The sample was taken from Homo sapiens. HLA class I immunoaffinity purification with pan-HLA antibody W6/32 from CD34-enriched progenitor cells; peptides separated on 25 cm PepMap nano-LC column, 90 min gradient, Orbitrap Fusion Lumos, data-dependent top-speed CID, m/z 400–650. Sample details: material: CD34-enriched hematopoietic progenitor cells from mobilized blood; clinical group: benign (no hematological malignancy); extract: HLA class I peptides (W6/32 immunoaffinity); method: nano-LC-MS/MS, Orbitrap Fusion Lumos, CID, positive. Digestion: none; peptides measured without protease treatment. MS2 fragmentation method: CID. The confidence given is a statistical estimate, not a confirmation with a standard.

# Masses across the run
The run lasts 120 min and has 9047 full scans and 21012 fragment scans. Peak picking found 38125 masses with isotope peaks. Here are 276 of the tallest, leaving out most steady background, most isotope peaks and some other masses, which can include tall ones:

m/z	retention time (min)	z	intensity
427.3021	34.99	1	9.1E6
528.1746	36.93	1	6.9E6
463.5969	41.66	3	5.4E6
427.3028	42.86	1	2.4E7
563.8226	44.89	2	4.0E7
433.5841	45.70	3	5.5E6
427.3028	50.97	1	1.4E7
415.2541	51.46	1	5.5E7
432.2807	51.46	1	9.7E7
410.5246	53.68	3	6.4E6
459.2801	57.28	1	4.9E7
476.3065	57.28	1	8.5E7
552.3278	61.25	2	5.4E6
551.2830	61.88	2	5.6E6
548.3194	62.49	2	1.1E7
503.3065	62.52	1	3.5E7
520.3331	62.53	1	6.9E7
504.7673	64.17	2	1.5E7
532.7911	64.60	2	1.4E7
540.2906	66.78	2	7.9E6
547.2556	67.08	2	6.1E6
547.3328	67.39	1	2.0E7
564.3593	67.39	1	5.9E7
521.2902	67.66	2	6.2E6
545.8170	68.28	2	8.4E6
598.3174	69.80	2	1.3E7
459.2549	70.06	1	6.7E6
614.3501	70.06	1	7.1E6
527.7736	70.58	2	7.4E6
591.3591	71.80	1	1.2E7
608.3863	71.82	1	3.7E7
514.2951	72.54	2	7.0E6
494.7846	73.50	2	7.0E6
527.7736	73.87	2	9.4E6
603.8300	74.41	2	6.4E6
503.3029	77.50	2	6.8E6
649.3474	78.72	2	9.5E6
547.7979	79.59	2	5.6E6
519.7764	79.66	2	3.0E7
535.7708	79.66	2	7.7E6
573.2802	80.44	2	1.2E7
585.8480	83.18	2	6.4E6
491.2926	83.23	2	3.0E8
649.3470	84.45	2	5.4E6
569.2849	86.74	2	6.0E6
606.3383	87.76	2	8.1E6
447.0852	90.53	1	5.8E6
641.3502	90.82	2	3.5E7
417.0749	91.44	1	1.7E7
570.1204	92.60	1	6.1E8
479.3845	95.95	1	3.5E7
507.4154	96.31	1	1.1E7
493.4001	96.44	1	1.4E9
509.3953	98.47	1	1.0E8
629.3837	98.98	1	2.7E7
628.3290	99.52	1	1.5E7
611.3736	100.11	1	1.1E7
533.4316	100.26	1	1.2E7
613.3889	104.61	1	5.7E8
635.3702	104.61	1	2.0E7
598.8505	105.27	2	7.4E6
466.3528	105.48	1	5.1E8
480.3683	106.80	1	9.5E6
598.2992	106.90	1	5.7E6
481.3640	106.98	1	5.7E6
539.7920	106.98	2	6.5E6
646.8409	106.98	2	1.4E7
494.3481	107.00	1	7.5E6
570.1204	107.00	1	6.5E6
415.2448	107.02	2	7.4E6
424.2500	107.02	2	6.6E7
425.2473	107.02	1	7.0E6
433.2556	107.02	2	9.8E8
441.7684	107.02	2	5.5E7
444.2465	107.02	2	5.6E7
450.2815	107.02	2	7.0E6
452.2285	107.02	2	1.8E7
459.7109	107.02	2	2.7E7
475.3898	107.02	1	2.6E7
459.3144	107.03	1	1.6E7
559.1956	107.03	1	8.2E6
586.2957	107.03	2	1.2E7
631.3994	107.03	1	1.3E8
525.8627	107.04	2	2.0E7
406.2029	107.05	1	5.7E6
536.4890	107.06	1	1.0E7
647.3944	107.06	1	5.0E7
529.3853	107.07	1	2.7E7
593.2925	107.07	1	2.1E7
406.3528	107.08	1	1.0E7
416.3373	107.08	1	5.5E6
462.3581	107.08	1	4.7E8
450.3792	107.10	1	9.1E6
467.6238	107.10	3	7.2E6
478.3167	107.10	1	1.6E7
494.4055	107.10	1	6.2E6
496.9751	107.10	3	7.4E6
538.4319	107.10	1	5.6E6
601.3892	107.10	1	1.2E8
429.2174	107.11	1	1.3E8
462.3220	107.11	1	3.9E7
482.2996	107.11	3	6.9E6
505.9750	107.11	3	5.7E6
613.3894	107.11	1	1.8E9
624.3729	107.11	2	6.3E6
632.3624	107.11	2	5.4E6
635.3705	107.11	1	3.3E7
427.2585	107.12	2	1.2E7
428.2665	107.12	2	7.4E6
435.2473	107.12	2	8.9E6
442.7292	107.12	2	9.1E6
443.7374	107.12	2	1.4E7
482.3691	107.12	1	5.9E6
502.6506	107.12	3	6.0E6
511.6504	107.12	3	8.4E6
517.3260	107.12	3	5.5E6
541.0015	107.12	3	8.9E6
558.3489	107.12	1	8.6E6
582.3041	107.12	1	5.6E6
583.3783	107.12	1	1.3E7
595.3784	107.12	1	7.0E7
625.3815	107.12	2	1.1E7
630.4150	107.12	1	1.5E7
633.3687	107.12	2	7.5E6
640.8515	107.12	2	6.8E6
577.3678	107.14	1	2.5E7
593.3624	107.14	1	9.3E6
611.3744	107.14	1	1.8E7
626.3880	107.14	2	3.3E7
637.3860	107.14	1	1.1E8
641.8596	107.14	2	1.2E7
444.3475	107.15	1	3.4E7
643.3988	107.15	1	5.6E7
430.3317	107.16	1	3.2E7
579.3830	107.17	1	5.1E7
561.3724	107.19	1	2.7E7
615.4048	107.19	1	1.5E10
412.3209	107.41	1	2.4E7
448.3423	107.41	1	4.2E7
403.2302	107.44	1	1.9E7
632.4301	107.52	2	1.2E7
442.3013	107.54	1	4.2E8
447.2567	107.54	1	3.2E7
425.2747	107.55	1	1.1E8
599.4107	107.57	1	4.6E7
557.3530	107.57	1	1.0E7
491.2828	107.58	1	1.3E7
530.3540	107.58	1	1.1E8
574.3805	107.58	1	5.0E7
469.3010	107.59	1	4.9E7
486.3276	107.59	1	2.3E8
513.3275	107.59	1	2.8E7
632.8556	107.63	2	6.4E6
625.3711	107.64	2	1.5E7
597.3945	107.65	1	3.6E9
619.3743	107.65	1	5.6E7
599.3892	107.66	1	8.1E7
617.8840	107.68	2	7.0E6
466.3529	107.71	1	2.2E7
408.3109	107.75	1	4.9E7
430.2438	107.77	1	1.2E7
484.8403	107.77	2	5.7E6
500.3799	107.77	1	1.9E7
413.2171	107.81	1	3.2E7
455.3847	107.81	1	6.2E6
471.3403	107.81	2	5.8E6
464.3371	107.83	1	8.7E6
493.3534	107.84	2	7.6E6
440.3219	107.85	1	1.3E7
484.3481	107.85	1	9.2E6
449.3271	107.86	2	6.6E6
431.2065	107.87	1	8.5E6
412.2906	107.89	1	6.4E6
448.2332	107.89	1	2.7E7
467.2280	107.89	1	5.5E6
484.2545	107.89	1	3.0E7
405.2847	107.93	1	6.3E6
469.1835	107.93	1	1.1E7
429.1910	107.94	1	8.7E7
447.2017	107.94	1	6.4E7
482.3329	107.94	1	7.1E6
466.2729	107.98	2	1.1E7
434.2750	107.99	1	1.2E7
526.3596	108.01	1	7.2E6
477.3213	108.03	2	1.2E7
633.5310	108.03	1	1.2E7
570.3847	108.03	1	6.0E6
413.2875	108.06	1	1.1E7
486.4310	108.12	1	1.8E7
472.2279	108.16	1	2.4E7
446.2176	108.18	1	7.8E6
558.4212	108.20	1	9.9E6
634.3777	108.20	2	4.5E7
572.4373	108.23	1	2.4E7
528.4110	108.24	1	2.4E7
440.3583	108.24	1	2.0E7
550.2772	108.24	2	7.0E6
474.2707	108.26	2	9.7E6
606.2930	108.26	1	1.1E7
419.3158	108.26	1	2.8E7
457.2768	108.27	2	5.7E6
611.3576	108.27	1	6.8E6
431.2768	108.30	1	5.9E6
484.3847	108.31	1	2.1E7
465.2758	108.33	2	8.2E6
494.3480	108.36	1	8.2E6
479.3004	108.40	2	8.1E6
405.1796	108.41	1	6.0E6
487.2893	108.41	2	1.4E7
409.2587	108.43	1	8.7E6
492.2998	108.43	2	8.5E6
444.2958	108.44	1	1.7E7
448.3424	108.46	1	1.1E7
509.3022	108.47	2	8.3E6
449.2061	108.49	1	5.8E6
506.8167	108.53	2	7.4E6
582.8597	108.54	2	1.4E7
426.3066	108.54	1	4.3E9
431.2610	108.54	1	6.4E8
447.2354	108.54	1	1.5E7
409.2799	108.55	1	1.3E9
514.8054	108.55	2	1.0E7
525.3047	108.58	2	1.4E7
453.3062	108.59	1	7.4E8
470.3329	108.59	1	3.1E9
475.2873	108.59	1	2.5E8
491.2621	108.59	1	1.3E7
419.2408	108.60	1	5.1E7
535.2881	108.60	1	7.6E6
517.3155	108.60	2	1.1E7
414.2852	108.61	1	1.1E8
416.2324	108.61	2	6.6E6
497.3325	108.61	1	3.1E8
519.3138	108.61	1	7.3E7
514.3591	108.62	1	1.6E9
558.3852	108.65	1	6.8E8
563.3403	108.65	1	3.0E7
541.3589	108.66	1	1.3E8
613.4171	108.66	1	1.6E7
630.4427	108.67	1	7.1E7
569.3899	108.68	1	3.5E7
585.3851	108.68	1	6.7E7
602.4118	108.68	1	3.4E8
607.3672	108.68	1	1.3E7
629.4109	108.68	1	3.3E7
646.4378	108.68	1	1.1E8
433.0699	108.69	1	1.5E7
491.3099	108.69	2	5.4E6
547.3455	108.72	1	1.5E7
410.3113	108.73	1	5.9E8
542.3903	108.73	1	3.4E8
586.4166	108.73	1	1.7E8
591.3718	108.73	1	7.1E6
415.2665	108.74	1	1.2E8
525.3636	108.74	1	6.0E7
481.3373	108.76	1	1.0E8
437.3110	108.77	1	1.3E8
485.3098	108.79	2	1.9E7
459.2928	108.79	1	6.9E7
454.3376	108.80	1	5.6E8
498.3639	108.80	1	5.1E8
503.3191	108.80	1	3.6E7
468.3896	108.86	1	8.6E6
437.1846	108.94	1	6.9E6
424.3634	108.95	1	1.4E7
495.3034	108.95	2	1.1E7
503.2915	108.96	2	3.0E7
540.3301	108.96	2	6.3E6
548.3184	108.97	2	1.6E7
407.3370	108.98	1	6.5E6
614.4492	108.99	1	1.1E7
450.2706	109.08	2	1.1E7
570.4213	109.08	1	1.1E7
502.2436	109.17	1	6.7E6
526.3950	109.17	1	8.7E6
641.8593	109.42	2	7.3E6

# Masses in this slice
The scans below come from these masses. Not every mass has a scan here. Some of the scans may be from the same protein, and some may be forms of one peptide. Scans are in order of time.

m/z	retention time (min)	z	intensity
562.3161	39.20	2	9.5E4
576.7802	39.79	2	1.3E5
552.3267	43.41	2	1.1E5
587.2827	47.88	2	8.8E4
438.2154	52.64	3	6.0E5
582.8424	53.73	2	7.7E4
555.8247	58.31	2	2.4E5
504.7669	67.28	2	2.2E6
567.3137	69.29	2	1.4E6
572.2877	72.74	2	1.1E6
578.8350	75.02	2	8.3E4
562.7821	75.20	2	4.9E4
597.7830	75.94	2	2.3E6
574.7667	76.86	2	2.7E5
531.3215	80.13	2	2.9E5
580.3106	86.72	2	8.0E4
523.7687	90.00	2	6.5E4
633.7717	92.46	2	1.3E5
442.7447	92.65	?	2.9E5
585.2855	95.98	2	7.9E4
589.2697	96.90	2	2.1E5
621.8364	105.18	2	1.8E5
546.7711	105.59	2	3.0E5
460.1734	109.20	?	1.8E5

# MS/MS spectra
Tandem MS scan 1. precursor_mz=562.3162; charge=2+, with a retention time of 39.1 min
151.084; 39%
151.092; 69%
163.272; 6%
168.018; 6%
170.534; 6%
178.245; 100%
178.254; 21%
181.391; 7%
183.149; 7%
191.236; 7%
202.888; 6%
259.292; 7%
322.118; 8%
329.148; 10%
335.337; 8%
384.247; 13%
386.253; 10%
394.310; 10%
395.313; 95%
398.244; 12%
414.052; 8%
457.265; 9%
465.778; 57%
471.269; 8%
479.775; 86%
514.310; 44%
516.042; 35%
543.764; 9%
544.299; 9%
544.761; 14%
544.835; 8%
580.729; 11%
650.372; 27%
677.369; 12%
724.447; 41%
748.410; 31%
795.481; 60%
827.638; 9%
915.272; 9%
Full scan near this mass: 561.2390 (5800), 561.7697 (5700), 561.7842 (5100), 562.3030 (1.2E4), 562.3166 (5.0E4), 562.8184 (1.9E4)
Ions assigned: 329.148 is y2 +YF, 386.253 is b3 +RTK, 514.310 is b4 +Q, 724.447 is b6 +PI, 795.481 is b7 +A, 398.244 is b7 2+, 479.775 is b8 2+ +Y, 471.269 is b8-NH3 2+
Suggested sequence: RTKQPIAYF (0.99)

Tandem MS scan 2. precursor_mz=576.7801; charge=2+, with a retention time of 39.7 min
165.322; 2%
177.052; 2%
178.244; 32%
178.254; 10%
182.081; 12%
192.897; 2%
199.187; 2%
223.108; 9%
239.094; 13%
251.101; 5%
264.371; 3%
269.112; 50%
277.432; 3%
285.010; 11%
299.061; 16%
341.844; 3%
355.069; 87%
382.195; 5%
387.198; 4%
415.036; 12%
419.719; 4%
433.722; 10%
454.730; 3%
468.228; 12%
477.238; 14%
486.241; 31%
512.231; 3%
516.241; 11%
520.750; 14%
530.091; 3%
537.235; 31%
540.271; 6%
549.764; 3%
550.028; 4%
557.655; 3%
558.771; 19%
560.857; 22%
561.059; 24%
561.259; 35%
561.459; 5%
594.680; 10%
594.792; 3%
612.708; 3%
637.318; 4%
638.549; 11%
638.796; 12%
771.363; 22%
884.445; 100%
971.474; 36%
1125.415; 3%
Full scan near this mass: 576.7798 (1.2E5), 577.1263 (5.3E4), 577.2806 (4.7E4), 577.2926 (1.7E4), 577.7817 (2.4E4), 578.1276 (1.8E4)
Ions assigned: 182.081 is y1 +Y, 269.112 is y2 +S, 382.195 is y3 +L, 637.318 is y6 +GPT, 387.198 is b3 +RTE, 516.241 is b4 +E, 771.363 is b7 +GPT, 884.445 is b8 +L, 971.474 is b9 +S, 486.241 is b9 2+, 251.101 is y2-H2O, 433.722 is b8-H2O 2+, 477.238 is b9-H2O 2+
Suggested sequence: RTEEGPTLSY (0.99)

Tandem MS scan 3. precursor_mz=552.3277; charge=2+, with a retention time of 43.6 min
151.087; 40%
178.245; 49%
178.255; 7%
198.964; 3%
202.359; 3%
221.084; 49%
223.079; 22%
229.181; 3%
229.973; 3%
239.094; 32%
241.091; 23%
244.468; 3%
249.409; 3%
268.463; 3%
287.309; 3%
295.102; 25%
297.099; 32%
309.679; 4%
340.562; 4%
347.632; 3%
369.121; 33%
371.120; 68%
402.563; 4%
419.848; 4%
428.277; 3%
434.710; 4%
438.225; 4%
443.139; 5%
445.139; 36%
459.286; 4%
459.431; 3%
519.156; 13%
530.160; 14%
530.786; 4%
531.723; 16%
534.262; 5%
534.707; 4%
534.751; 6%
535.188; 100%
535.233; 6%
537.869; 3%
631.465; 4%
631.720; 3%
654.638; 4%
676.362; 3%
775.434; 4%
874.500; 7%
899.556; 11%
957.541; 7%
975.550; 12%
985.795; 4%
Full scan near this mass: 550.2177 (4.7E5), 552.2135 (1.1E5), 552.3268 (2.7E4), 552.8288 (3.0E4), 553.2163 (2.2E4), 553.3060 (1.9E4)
Ions assigned: 676.362 is y5, 775.434 is y6 +V, 874.500 is y7 +V, 975.550 is y8 +T, 899.556 is b8, 957.541 is y8-H2O
Suggested sequence: KTVVKELTW (0.90)

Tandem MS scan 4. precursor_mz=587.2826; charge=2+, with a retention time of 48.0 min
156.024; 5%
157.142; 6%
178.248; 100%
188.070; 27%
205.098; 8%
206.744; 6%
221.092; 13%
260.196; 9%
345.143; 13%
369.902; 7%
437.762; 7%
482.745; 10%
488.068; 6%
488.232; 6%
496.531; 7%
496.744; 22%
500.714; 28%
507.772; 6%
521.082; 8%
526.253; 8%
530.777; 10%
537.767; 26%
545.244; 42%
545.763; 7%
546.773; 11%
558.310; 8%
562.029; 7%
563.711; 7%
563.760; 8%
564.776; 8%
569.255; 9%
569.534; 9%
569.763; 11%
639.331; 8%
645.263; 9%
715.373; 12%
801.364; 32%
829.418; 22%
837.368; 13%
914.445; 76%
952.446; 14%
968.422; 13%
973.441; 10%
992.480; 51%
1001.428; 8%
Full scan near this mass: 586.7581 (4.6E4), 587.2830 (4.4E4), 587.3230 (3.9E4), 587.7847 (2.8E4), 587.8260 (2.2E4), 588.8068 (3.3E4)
Ions assigned: 345.143 is y2 +YY, 645.263 is y4 +WN, 973.441 is y7 +EKA, 715.373 is b6, 829.418 is b7 +N, 992.480 is b8 +Y, 496.744 is b8 2+, 488.232 is b8-NH3 2+
Suggested sequence: VTEKAWNYY (0.99)

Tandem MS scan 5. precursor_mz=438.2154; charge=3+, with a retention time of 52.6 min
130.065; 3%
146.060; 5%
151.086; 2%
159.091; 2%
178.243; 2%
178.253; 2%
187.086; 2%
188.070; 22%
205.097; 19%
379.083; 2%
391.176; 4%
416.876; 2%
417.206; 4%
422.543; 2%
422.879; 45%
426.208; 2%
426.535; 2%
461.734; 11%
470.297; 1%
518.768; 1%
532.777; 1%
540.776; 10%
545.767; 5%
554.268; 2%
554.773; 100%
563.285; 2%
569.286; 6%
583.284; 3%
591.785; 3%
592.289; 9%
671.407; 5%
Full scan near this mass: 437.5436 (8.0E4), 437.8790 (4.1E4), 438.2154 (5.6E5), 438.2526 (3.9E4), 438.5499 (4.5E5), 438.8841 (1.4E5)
Ions assigned: 205.097 is y1 +W, 391.176 is y2 +W, 470.297 is b4, 461.734 is b8 2+, 554.773 is b9 2+ +W, 187.086 is y1-H2O, 545.767 is b9-H2O 2+, 159.091 is immonium W
Suggested sequence: KVLEEHGEWW (0.90)

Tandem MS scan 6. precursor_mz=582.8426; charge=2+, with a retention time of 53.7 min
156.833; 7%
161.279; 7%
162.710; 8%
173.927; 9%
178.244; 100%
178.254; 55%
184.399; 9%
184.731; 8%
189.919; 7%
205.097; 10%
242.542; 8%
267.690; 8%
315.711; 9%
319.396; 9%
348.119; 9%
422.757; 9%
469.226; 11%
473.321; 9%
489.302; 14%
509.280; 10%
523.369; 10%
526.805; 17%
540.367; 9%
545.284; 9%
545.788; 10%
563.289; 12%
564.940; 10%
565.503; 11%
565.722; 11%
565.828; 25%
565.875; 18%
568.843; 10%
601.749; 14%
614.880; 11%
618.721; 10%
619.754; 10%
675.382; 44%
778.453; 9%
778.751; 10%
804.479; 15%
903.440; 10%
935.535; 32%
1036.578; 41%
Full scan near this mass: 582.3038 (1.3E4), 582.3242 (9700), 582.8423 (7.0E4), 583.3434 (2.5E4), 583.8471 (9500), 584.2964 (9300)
Ions assigned: 489.302 is y4, 675.382 is y5 +W, 935.535 is y7 +FL, 1036.578 is y8 +T, 804.479 is b6
Suggested sequence: KTFLWKTQL (0.99)

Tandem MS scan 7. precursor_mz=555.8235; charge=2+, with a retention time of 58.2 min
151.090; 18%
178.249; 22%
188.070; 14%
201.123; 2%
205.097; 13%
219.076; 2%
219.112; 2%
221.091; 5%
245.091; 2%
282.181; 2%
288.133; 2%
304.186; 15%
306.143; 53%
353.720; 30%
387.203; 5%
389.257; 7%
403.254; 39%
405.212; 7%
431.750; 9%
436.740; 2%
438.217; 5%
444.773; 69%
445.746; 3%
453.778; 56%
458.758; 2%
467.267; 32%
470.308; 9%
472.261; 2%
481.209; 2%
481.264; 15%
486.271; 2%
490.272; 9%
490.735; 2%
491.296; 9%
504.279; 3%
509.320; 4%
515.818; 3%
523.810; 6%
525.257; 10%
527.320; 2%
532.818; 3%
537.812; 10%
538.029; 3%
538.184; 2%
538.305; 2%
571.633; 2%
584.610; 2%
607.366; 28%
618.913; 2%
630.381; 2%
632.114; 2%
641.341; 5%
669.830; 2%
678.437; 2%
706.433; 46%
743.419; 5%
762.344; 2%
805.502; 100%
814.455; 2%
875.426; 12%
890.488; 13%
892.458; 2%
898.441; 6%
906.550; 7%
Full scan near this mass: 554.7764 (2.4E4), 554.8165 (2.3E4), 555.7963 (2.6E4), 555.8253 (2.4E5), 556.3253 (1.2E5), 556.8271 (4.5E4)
Ions assigned: 205.097 is y1 +W, 306.143 is y2 +T, 405.212 is y3 +V, 504.279 is y4 +V, 641.341 is y5 +H, 470.308 is b4, 607.366 is b5 +H, 304.186 is b5 2+, 706.433 is b6 +V, 353.720 is b6 2+, 805.502 is b7 +V, 403.254 is b7 2+, 906.550 is b8 +T, 453.778 is b8 2+, 288.133 is y2-H2O, 387.203 is y3-H2O, 486.271 is y4-H2O, 444.773 is b8-H2O 2+, 678.437 is a6, 201.123 is int. LS
Suggested sequence: RLSIHVVTW (0.99)

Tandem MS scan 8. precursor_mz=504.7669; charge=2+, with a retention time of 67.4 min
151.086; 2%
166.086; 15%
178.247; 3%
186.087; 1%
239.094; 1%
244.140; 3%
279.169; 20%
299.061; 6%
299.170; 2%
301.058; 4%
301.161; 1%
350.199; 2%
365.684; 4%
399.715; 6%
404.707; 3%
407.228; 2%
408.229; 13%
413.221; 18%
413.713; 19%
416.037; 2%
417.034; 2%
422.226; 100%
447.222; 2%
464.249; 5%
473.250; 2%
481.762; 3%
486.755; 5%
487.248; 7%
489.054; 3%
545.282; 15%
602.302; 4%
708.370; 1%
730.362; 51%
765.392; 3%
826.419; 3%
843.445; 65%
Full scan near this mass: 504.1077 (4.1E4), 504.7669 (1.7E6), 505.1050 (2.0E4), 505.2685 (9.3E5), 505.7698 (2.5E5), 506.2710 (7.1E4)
Ions assigned: 166.086 is y1 +F, 279.169 is y2 +I, 407.228 is y3 +Q, 464.249 is y4 +G, 708.370 is y6 +PF, 765.392 is y7 +G, 244.140 is b2 +RS, 301.161 is b3 +G, 545.282 is b5 +PF, 602.302 is b6 +G, 730.362 is b7 +Q, 365.684 is b7 2+, 843.445 is b8 +I, 422.226 is b8 2+, 447.222 is y4-NH3, 826.419 is b8-NH3, 413.221 is b8-H2O 2+, 413.713 is b8-NH3 2+, 186.087 is int. GQ, 299.170 is int. GQI
Suggested sequence: RSGPFGQIF (0.65); else RSGPFGQLF (0.30)
These differ only by I and L, which have the same mass.

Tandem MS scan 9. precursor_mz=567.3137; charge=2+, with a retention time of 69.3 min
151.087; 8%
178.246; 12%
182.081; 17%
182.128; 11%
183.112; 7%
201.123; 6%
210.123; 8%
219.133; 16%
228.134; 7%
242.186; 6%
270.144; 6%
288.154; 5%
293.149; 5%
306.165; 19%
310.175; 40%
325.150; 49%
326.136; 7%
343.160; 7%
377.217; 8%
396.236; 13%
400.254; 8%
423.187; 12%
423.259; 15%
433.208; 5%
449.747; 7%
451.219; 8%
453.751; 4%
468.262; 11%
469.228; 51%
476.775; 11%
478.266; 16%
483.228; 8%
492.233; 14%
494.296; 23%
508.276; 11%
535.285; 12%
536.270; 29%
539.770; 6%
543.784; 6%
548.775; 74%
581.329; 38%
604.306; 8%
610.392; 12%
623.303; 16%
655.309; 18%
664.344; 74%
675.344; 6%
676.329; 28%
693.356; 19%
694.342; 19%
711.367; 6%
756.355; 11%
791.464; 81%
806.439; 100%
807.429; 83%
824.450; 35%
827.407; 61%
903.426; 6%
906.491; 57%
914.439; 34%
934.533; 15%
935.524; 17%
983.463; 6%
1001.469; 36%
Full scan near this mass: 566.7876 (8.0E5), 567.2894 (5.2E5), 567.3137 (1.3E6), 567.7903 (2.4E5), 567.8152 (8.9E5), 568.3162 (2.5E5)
Ions assigned: 182.081 is y1 +Y, 310.175 is y2 +K, 423.259 is y3 +L, 494.296 is y4 +A, 581.329 is y5 +S, 791.464 is y7 +PL, 396.236 is y7 2+, 906.491 is y8 +D, 453.751 is y8 2+, 228.134 is b2 +QV, 343.160 is b3 +D, 711.367 is b7, 824.450 is b8 +L, 476.775 is b9 2+ +K, 293.149 is y2-NH3, 210.123 is b2-H2O, 325.150 is b3-H2O, 326.136 is b3-NH3, 423.187 is b4-NH3, 535.285 is b5-H2O, 536.270 is b5-NH3, 623.303 is b6-NH3, 693.356 is b7-H2O, 694.342 is b7-NH3, 806.439 is b8-H2O, 807.429 is b8-NH3, 934.533 is b9-H2O, 935.524 is b9-NH3, 468.262 is b9-NH3 2+, 183.112 is int. LS-H2O, 201.123 is int. LS, 242.186 is int. LK, 400.254 is int. SALK, 610.392 is int. PLSALK
Suggested sequence: QVDPLSALKY (0.99)

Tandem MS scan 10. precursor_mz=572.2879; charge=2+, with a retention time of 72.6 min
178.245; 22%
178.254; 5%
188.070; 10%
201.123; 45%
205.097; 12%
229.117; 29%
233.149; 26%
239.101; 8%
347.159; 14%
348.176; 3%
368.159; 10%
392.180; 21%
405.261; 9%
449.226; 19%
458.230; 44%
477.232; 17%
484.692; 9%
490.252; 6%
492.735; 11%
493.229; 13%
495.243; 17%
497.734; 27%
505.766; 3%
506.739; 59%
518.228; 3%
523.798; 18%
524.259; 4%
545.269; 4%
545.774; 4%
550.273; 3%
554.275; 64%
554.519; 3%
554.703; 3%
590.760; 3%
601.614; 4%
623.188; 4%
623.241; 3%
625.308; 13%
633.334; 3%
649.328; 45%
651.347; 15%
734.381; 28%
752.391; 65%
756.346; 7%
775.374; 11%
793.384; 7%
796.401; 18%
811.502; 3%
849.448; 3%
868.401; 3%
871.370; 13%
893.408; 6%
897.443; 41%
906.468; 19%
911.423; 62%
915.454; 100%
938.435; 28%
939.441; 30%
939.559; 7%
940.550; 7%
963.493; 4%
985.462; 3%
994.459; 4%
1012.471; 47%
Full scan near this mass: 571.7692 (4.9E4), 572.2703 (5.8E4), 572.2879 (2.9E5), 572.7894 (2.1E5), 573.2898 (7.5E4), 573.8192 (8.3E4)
Ions assigned: 233.149 is y2 +TL, 348.176 is y3 +D, 495.243 is y4 +F, 651.347 is y5 +R, 752.391 is y6 +T, 915.454 is y7 +Y, 458.230 is y7 2+, 229.117 is b2 +DL, 392.180 is b3 +Y, 493.229 is b4 +T, 649.328 is b5 +R, 796.401 is b6 +F, 911.423 is b7 +D, 1012.471 is b8 +T, 506.739 is b8 2+, 477.232 is y4-H2O, 633.334 is y5-H2O, 734.381 is y6-H2O, 897.443 is y7-H2O, 449.226 is y7-H2O 2+, 505.766 is y8-H2O 2+, 893.408 is b7-H2O, 994.459 is b8-H2O, 497.734 is b8-H2O 2+, 201.123 is a2
Suggested sequence: DLYTRFDTL (0.99)

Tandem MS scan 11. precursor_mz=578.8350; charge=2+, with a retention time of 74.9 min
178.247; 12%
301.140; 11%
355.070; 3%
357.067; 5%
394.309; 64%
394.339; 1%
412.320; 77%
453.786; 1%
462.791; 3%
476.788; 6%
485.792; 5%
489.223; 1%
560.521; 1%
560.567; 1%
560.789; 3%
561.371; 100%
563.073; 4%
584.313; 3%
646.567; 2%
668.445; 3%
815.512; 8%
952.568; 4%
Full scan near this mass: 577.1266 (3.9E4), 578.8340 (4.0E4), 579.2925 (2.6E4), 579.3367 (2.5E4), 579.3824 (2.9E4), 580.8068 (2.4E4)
Ions assigned: 489.223 is y3 +FHW, 668.445 is b6, 815.512 is b7 +F, 952.568 is b8 +H, 476.788 is b8 2+
Suggested sequence: ATIRLIFHW (0.90)

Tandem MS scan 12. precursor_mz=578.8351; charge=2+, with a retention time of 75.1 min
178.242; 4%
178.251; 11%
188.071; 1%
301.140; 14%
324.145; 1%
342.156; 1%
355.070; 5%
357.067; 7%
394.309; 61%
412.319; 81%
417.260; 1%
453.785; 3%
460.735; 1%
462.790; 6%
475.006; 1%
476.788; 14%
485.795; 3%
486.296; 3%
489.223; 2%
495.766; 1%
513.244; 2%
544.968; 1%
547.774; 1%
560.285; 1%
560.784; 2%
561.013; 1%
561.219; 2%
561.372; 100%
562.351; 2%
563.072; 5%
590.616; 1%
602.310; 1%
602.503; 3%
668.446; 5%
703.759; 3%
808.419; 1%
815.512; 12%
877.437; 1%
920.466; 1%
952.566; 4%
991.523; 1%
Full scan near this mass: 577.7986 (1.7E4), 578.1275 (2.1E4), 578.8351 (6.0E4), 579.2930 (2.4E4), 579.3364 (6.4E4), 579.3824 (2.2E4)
The same precursor as scan 11 and at about the same time. Recurring here: that scan's b6, b7, b8, b8 2+ and y3.
Ions assigned: 342.156 is y2 +HW, 489.223 is y3 +F, 602.310 is y4 +I, 668.446 is b6, 815.512 is b7 +F, 952.566 is b8 +H, 476.788 is b8 2+, 324.145 is y2-H2O
Suggested sequence: ATIRLIFHW (0.90)

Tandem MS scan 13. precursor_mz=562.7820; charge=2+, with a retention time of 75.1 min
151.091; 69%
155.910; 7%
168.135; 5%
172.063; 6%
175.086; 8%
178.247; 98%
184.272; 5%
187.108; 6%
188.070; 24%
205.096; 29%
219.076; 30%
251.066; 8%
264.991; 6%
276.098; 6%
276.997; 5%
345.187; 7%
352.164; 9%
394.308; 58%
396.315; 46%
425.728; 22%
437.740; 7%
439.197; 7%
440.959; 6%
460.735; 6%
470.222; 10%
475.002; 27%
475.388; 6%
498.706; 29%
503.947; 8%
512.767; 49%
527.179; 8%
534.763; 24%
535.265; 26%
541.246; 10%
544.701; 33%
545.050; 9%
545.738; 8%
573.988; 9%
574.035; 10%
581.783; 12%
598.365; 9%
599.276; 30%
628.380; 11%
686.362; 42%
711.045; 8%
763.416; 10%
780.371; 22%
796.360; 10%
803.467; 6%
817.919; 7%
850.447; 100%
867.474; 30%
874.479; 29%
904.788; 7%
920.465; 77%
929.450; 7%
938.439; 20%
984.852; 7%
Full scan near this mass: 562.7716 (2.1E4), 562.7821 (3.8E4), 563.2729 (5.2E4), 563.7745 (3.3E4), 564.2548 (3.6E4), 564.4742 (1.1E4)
Ions assigned: 205.096 is y1 +W, 352.164 is y2 +F, 439.197 is y3 +S, 780.371 is y6 +PLM, 345.187 is b3 +STR, 686.362 is b6 +PLM, 920.465 is b8 +SF, 460.735 is b8 2+
Suggested sequence: STRPLMSFW (0.99)

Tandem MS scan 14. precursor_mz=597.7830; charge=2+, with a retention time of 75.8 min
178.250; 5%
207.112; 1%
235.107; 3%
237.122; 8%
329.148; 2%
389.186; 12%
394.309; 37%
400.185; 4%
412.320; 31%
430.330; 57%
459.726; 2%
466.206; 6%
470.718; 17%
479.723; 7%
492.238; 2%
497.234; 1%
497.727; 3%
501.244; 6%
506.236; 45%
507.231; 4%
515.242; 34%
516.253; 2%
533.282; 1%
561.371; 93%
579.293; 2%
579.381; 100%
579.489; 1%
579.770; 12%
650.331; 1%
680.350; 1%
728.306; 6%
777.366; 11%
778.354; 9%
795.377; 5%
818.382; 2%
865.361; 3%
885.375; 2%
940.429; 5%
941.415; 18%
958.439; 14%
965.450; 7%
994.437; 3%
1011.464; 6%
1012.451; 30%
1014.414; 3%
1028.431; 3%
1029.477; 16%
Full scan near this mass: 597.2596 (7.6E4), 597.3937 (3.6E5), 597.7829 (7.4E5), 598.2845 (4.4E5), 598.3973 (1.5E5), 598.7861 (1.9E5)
Ions assigned: 237.122 is y2 +AF, 400.185 is y3 +Y, 818.382 is y6 +RFD, 965.450 is y7 +F, 533.282 is b4, 680.350 is b5 +F, 795.377 is b6 +D, 958.439 is b7 +Y, 479.723 is b7 2+, 1029.477 is b8 +A, 515.242 is b8 2+, 516.253 is b4-NH3, 777.366 is b6-H2O, 778.354 is b6-NH3, 389.186 is b6-H2O 2+, 940.429 is b7-H2O, 941.415 is b7-NH3, 470.718 is b7-H2O 2+, 1011.464 is b8-H2O, 1012.451 is b8-NH3, 506.236 is b8-H2O 2+
Suggested sequence: QTFRFDYAF (0.99)

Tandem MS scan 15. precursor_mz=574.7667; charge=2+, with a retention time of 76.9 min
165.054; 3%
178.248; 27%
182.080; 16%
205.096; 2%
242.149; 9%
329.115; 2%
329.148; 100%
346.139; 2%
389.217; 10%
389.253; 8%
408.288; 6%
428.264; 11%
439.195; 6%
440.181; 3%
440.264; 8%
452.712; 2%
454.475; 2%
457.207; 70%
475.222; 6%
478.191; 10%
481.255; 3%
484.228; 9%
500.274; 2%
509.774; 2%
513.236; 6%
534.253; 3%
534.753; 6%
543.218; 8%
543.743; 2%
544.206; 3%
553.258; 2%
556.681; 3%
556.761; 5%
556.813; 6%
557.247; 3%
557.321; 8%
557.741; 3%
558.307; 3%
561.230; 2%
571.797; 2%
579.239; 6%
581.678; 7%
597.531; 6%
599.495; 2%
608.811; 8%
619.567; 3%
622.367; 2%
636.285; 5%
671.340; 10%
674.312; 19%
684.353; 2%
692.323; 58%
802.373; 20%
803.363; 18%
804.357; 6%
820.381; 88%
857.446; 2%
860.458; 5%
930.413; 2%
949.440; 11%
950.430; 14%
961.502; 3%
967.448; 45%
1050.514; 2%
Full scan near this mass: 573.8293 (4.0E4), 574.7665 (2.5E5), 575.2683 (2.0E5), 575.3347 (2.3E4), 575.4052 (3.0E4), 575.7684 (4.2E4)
Ions assigned: 182.080 is y1 +Y, 329.148 is y2 +F, 457.207 is y3 +Q, 671.340 is y5 +TL, 478.191 is b4, 579.239 is b5 +T, 692.323 is b6 +L, 820.381 is b7 +Q, 967.448 is b8 +F, 439.195 is y3-H2O, 440.181 is y3-NH3, 346.139 is b3-H2O, 561.230 is b5-H2O, 674.312 is b6-H2O, 802.373 is b7-H2O, 949.440 is b8-H2O, 950.430 is b8-NH3, 242.149 is int. LQ, 389.217 is int. LQF
Suggested sequence: FSENTLQFY (0.99)

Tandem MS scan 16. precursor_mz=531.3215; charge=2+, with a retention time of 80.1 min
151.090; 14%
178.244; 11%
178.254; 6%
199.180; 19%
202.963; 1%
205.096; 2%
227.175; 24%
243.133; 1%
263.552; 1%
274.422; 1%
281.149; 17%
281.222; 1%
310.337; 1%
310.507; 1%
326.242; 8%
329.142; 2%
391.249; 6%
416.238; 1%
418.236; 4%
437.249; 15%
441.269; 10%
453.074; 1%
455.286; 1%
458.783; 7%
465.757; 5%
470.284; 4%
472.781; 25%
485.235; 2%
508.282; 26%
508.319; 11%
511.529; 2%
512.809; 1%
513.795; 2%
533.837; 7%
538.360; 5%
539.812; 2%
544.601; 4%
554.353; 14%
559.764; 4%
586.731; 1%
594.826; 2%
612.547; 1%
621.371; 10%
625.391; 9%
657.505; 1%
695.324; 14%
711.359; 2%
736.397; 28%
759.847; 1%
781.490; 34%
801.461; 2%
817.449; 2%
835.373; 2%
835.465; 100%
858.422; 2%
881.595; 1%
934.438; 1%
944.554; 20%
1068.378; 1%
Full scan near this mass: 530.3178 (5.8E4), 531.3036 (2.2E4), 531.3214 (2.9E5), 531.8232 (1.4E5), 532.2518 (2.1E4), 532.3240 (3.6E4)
Ions assigned: 281.149 is y2 +YV, 437.249 is y3 +R, 508.282 is y4 +A, 621.371 is y5 +L, 736.397 is y6 +D, 835.465 is y7 +V, 418.236 is y7 2+, 227.175 is b2 +II, 326.242 is b3 +V, 441.269 is b4 +D, 554.353 is b5 +L, 625.391 is b6 +A, 781.490 is b7 +R, 391.249 is b7 2+, 944.554 is b8 +Y, 472.781 is b8 2+, 817.449 is y7-H2O, 199.180 is a2
Suggested sequence: IIVDLARYV (0.99)

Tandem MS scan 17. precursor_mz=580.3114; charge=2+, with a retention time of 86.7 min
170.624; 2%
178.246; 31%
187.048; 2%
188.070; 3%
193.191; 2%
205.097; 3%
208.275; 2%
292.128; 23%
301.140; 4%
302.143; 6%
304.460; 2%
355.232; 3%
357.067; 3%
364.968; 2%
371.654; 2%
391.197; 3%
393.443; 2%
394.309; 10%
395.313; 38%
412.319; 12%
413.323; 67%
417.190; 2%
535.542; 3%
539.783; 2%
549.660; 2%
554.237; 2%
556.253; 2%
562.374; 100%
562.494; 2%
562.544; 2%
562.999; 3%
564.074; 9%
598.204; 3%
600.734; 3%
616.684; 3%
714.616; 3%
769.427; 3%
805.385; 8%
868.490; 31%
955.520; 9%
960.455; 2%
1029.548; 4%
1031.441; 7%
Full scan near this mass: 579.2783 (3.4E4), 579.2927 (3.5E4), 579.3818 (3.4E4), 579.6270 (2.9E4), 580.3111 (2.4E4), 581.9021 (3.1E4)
Ions assigned: 205.097 is y1 +W, 292.128 is y2 +S, 391.197 is y3 +V, 805.385 is y7, 355.232 is b3 +ILQ, 769.427 is b7, 868.490 is b8 +V, 955.520 is b9 +S
Suggested sequence: ILQGPPYVSW (0.90)

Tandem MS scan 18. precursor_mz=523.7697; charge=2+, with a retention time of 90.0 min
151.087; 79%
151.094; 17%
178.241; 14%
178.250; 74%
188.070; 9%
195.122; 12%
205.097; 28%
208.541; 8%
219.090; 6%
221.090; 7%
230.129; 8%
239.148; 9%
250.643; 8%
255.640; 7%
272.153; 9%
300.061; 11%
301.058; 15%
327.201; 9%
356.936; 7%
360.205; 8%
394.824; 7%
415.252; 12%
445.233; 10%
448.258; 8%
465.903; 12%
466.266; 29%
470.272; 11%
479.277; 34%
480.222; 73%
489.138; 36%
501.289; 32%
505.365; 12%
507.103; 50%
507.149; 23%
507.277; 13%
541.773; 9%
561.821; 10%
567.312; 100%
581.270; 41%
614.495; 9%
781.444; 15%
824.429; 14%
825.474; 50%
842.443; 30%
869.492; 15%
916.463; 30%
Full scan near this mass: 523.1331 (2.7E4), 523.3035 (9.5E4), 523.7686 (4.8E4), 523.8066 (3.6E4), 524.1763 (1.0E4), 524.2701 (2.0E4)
Ions assigned: 205.097 is y1 +W, 480.222 is y3 +FQ, 581.270 is y4 +T, 466.266 is b5, 567.312 is b6 +T, 842.443 is b8 +FQ, 448.258 is b5-H2O, 824.429 is b8-H2O
Suggested sequence: GTPPLTFQW (0.90)

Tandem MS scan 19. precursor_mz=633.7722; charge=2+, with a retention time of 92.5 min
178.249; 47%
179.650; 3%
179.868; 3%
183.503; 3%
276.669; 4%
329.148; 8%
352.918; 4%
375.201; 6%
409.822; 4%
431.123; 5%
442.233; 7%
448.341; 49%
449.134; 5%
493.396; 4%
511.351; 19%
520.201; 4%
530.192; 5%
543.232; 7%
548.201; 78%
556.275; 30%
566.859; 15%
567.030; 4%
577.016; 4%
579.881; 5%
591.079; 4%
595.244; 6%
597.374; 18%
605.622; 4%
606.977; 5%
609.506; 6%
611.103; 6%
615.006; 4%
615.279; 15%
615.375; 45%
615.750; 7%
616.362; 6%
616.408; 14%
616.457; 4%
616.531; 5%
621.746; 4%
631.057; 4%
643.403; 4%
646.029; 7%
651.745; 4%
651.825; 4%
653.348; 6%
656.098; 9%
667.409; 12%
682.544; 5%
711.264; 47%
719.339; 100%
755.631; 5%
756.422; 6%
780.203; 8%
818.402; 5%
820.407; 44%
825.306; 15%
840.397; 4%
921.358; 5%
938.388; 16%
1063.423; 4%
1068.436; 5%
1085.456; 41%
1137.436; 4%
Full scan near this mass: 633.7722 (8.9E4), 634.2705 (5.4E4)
Ions assigned: 329.148 is y2 +FY, 442.233 is y3 +L, 556.275 is y4 +N, 719.339 is y5 +Y, 818.402 is y6 +V, 449.134 is b4, 548.201 is b5 +V, 711.264 is b6 +Y, 825.306 is b7 +N, 938.388 is b8 +L, 1085.456 is b9 +F, 431.123 is b4-H2O, 530.192 is b5-H2O, 921.358 is b8-NH3, 1068.436 is b9-NH3, 375.201 is int. NLF
Suggested sequence: GM(ox)DEVYNLFY (0.99)

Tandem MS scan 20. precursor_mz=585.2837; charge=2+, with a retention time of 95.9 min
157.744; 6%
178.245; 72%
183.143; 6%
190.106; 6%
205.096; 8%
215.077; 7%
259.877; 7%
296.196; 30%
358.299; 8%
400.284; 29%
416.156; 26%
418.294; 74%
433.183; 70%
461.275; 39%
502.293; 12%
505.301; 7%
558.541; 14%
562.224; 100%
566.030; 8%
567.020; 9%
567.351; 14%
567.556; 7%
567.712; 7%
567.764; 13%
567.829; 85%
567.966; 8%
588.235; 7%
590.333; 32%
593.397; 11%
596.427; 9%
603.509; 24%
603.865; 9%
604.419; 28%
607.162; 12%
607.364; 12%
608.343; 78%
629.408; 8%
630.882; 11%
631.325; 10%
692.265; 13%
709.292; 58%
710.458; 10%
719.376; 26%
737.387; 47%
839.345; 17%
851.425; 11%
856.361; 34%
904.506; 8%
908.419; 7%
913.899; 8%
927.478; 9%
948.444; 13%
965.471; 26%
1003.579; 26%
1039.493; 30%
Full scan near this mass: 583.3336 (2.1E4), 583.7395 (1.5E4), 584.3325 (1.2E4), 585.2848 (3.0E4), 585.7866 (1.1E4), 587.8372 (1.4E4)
Ions assigned: 205.096 is y1 +W, 433.183 is y3 +NN, 562.224 is y4 +E, 709.292 is y5 +F, 856.361 is y6 +F, 461.275 is b4, 608.343 is b5 +F, 737.387 is b6 +E, 851.425 is b7 +N, 965.471 is b8 +N, 416.156 is y3-NH3, 692.265 is y5-NH3, 296.196 is b3-H2O, 590.333 is b5-H2O, 719.376 is b6-H2O, 948.444 is b8-NH3
Suggested sequence: VTIFFENNW (0.99)

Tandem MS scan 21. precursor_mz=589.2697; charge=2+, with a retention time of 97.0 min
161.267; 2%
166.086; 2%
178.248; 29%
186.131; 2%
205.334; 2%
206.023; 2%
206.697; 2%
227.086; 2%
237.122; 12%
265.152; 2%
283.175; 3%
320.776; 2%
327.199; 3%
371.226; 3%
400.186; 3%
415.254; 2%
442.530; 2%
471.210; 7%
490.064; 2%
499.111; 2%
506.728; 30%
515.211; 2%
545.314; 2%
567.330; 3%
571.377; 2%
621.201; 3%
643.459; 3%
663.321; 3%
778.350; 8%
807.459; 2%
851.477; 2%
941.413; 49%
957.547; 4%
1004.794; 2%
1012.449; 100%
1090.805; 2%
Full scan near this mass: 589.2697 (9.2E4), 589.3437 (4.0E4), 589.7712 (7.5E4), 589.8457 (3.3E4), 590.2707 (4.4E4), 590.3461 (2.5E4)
Relative to scan 14, the neutral mass is about 17.03 Da lighter. Recurring here: that scan's y2 and y3. Shifted by that mass, divided by the ion's charge: scan 14's b5 to 663.321, b6 to 778.350, b7 to 941.413, b7 2+ to 471.210, b8 to 1012.449.
Ions assigned: 166.086 is y1 +F, 237.122 is y2 +A, 400.186 is y3 +Y, 515.211 is y4 +D, 663.321 is b5, 778.350 is b6 +D, 941.413 is b7 +Y, 471.210 is b7 2+, 1012.449 is b8 +A, 506.728 is b8 2+
Suggested sequence: (pyro)-QTFRFDYAF (0.99)

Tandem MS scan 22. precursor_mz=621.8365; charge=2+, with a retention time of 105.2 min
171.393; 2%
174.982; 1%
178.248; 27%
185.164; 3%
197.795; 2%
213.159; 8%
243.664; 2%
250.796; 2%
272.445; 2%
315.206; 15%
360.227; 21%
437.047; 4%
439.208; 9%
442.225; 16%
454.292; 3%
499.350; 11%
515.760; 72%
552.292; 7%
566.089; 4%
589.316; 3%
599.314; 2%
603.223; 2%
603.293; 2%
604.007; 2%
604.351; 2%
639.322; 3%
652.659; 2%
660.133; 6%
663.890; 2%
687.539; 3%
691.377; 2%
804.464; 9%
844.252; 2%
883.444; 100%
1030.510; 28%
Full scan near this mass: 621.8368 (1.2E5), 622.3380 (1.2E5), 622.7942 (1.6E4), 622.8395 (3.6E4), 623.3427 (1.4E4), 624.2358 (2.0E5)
Ions assigned: 439.208 is y3 +PHW, 552.292 is y4 +L, 639.322 is y5 +S, 883.444 is y7 +PF, 442.225 is y7 2+, 1030.510 is y8 +F, 515.760 is y8 2+, 213.159 is b2 +VL, 360.227 is b3 +F, 604.351 is b5 +PF, 691.377 is b6 +S, 804.464 is b7 +L, 185.164 is a2
Suggested sequence: VLFPFSLPHW (0.99)

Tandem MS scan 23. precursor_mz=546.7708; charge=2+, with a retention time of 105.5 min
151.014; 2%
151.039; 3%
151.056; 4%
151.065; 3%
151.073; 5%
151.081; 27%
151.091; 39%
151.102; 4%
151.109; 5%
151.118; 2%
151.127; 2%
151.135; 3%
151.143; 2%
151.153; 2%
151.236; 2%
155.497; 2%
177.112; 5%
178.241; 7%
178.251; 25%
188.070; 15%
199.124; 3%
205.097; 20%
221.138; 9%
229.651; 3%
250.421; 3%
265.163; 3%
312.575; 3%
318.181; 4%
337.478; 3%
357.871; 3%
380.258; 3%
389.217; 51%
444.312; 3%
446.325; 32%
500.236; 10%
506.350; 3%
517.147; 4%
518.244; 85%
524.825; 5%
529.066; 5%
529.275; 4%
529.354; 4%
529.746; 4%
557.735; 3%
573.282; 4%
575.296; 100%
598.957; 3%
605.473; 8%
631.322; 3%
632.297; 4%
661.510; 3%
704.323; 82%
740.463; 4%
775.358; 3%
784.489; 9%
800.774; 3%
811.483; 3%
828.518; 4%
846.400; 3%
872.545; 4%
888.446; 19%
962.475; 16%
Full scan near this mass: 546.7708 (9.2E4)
Ions assigned: 205.097 is y1 +W, 318.181 is y2 +L, 389.217 is y3 +A, 575.296 is y4 +W, 518.244 is b5, 704.323 is b6 +W, 775.358 is b7 +A, 888.446 is b8 +L, 500.236 is b5-H2O
Suggested sequence: TSTDIWALW (0.99)

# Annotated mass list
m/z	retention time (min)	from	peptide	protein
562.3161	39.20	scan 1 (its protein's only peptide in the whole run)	RTKQPIAYF	SAMD9 (rests on one peptide)
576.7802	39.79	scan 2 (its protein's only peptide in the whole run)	RTEEGPTLSY	MATR3 (rests on one peptide)
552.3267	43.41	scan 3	KTVVKELTW	METTL21A
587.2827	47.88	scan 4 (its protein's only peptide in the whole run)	VTEKAWNYY	PITPNC1 (rests on one peptide)
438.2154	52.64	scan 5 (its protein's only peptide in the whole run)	KVLEEHGEWW	LYN (rests on one peptide)
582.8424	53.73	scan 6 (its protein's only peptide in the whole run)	KTFLWKTQL	ZFP90 (rests on one peptide)
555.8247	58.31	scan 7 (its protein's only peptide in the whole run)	RLSIHVVTW	INPP5K (rests on one peptide)
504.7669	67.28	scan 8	RSGPFGQIF (I or L uncertain)	TUBB (or a close relative)
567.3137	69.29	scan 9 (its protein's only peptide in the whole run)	QVDPLSALKY	MKLN1 (rests on one peptide)
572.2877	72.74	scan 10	DLYTRFDTL	GUCY1B1
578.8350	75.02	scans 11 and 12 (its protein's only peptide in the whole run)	ATIRLIFHW	RAD51C (rests on one peptide)
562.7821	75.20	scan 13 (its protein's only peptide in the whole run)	STRPLMSFW	LEMD3 (rests on one peptide)
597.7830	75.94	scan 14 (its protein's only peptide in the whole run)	QTFRFDYAF	KIF2A (rests on one peptide)
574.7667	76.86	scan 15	FSENTLQFY	MED24
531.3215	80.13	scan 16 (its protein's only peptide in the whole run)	IIVDLARYV	FNBP1 (rests on one peptide)
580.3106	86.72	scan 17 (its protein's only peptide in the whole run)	ILQGPPYVSW	ENG (rests on one peptide)
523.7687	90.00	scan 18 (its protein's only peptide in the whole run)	GTPPLTFQW	HSPG2 (rests on one peptide)
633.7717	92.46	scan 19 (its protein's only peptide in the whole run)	GM(ox)DEVYNLFY	SIN3A (rests on one peptide)
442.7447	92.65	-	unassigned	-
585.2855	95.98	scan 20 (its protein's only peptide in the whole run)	VTIFFENNW	FXR2 (rests on one peptide)
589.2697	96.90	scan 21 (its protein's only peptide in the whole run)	(pyro)-QTFRFDYAF	KIF2A (rests on one peptide)
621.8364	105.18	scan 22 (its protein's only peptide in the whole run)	VLFPFSLPHW	SH2B3 (rests on one peptide)
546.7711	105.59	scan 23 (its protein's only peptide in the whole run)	TSTDIWALW	NUP160 (rests on one peptide)
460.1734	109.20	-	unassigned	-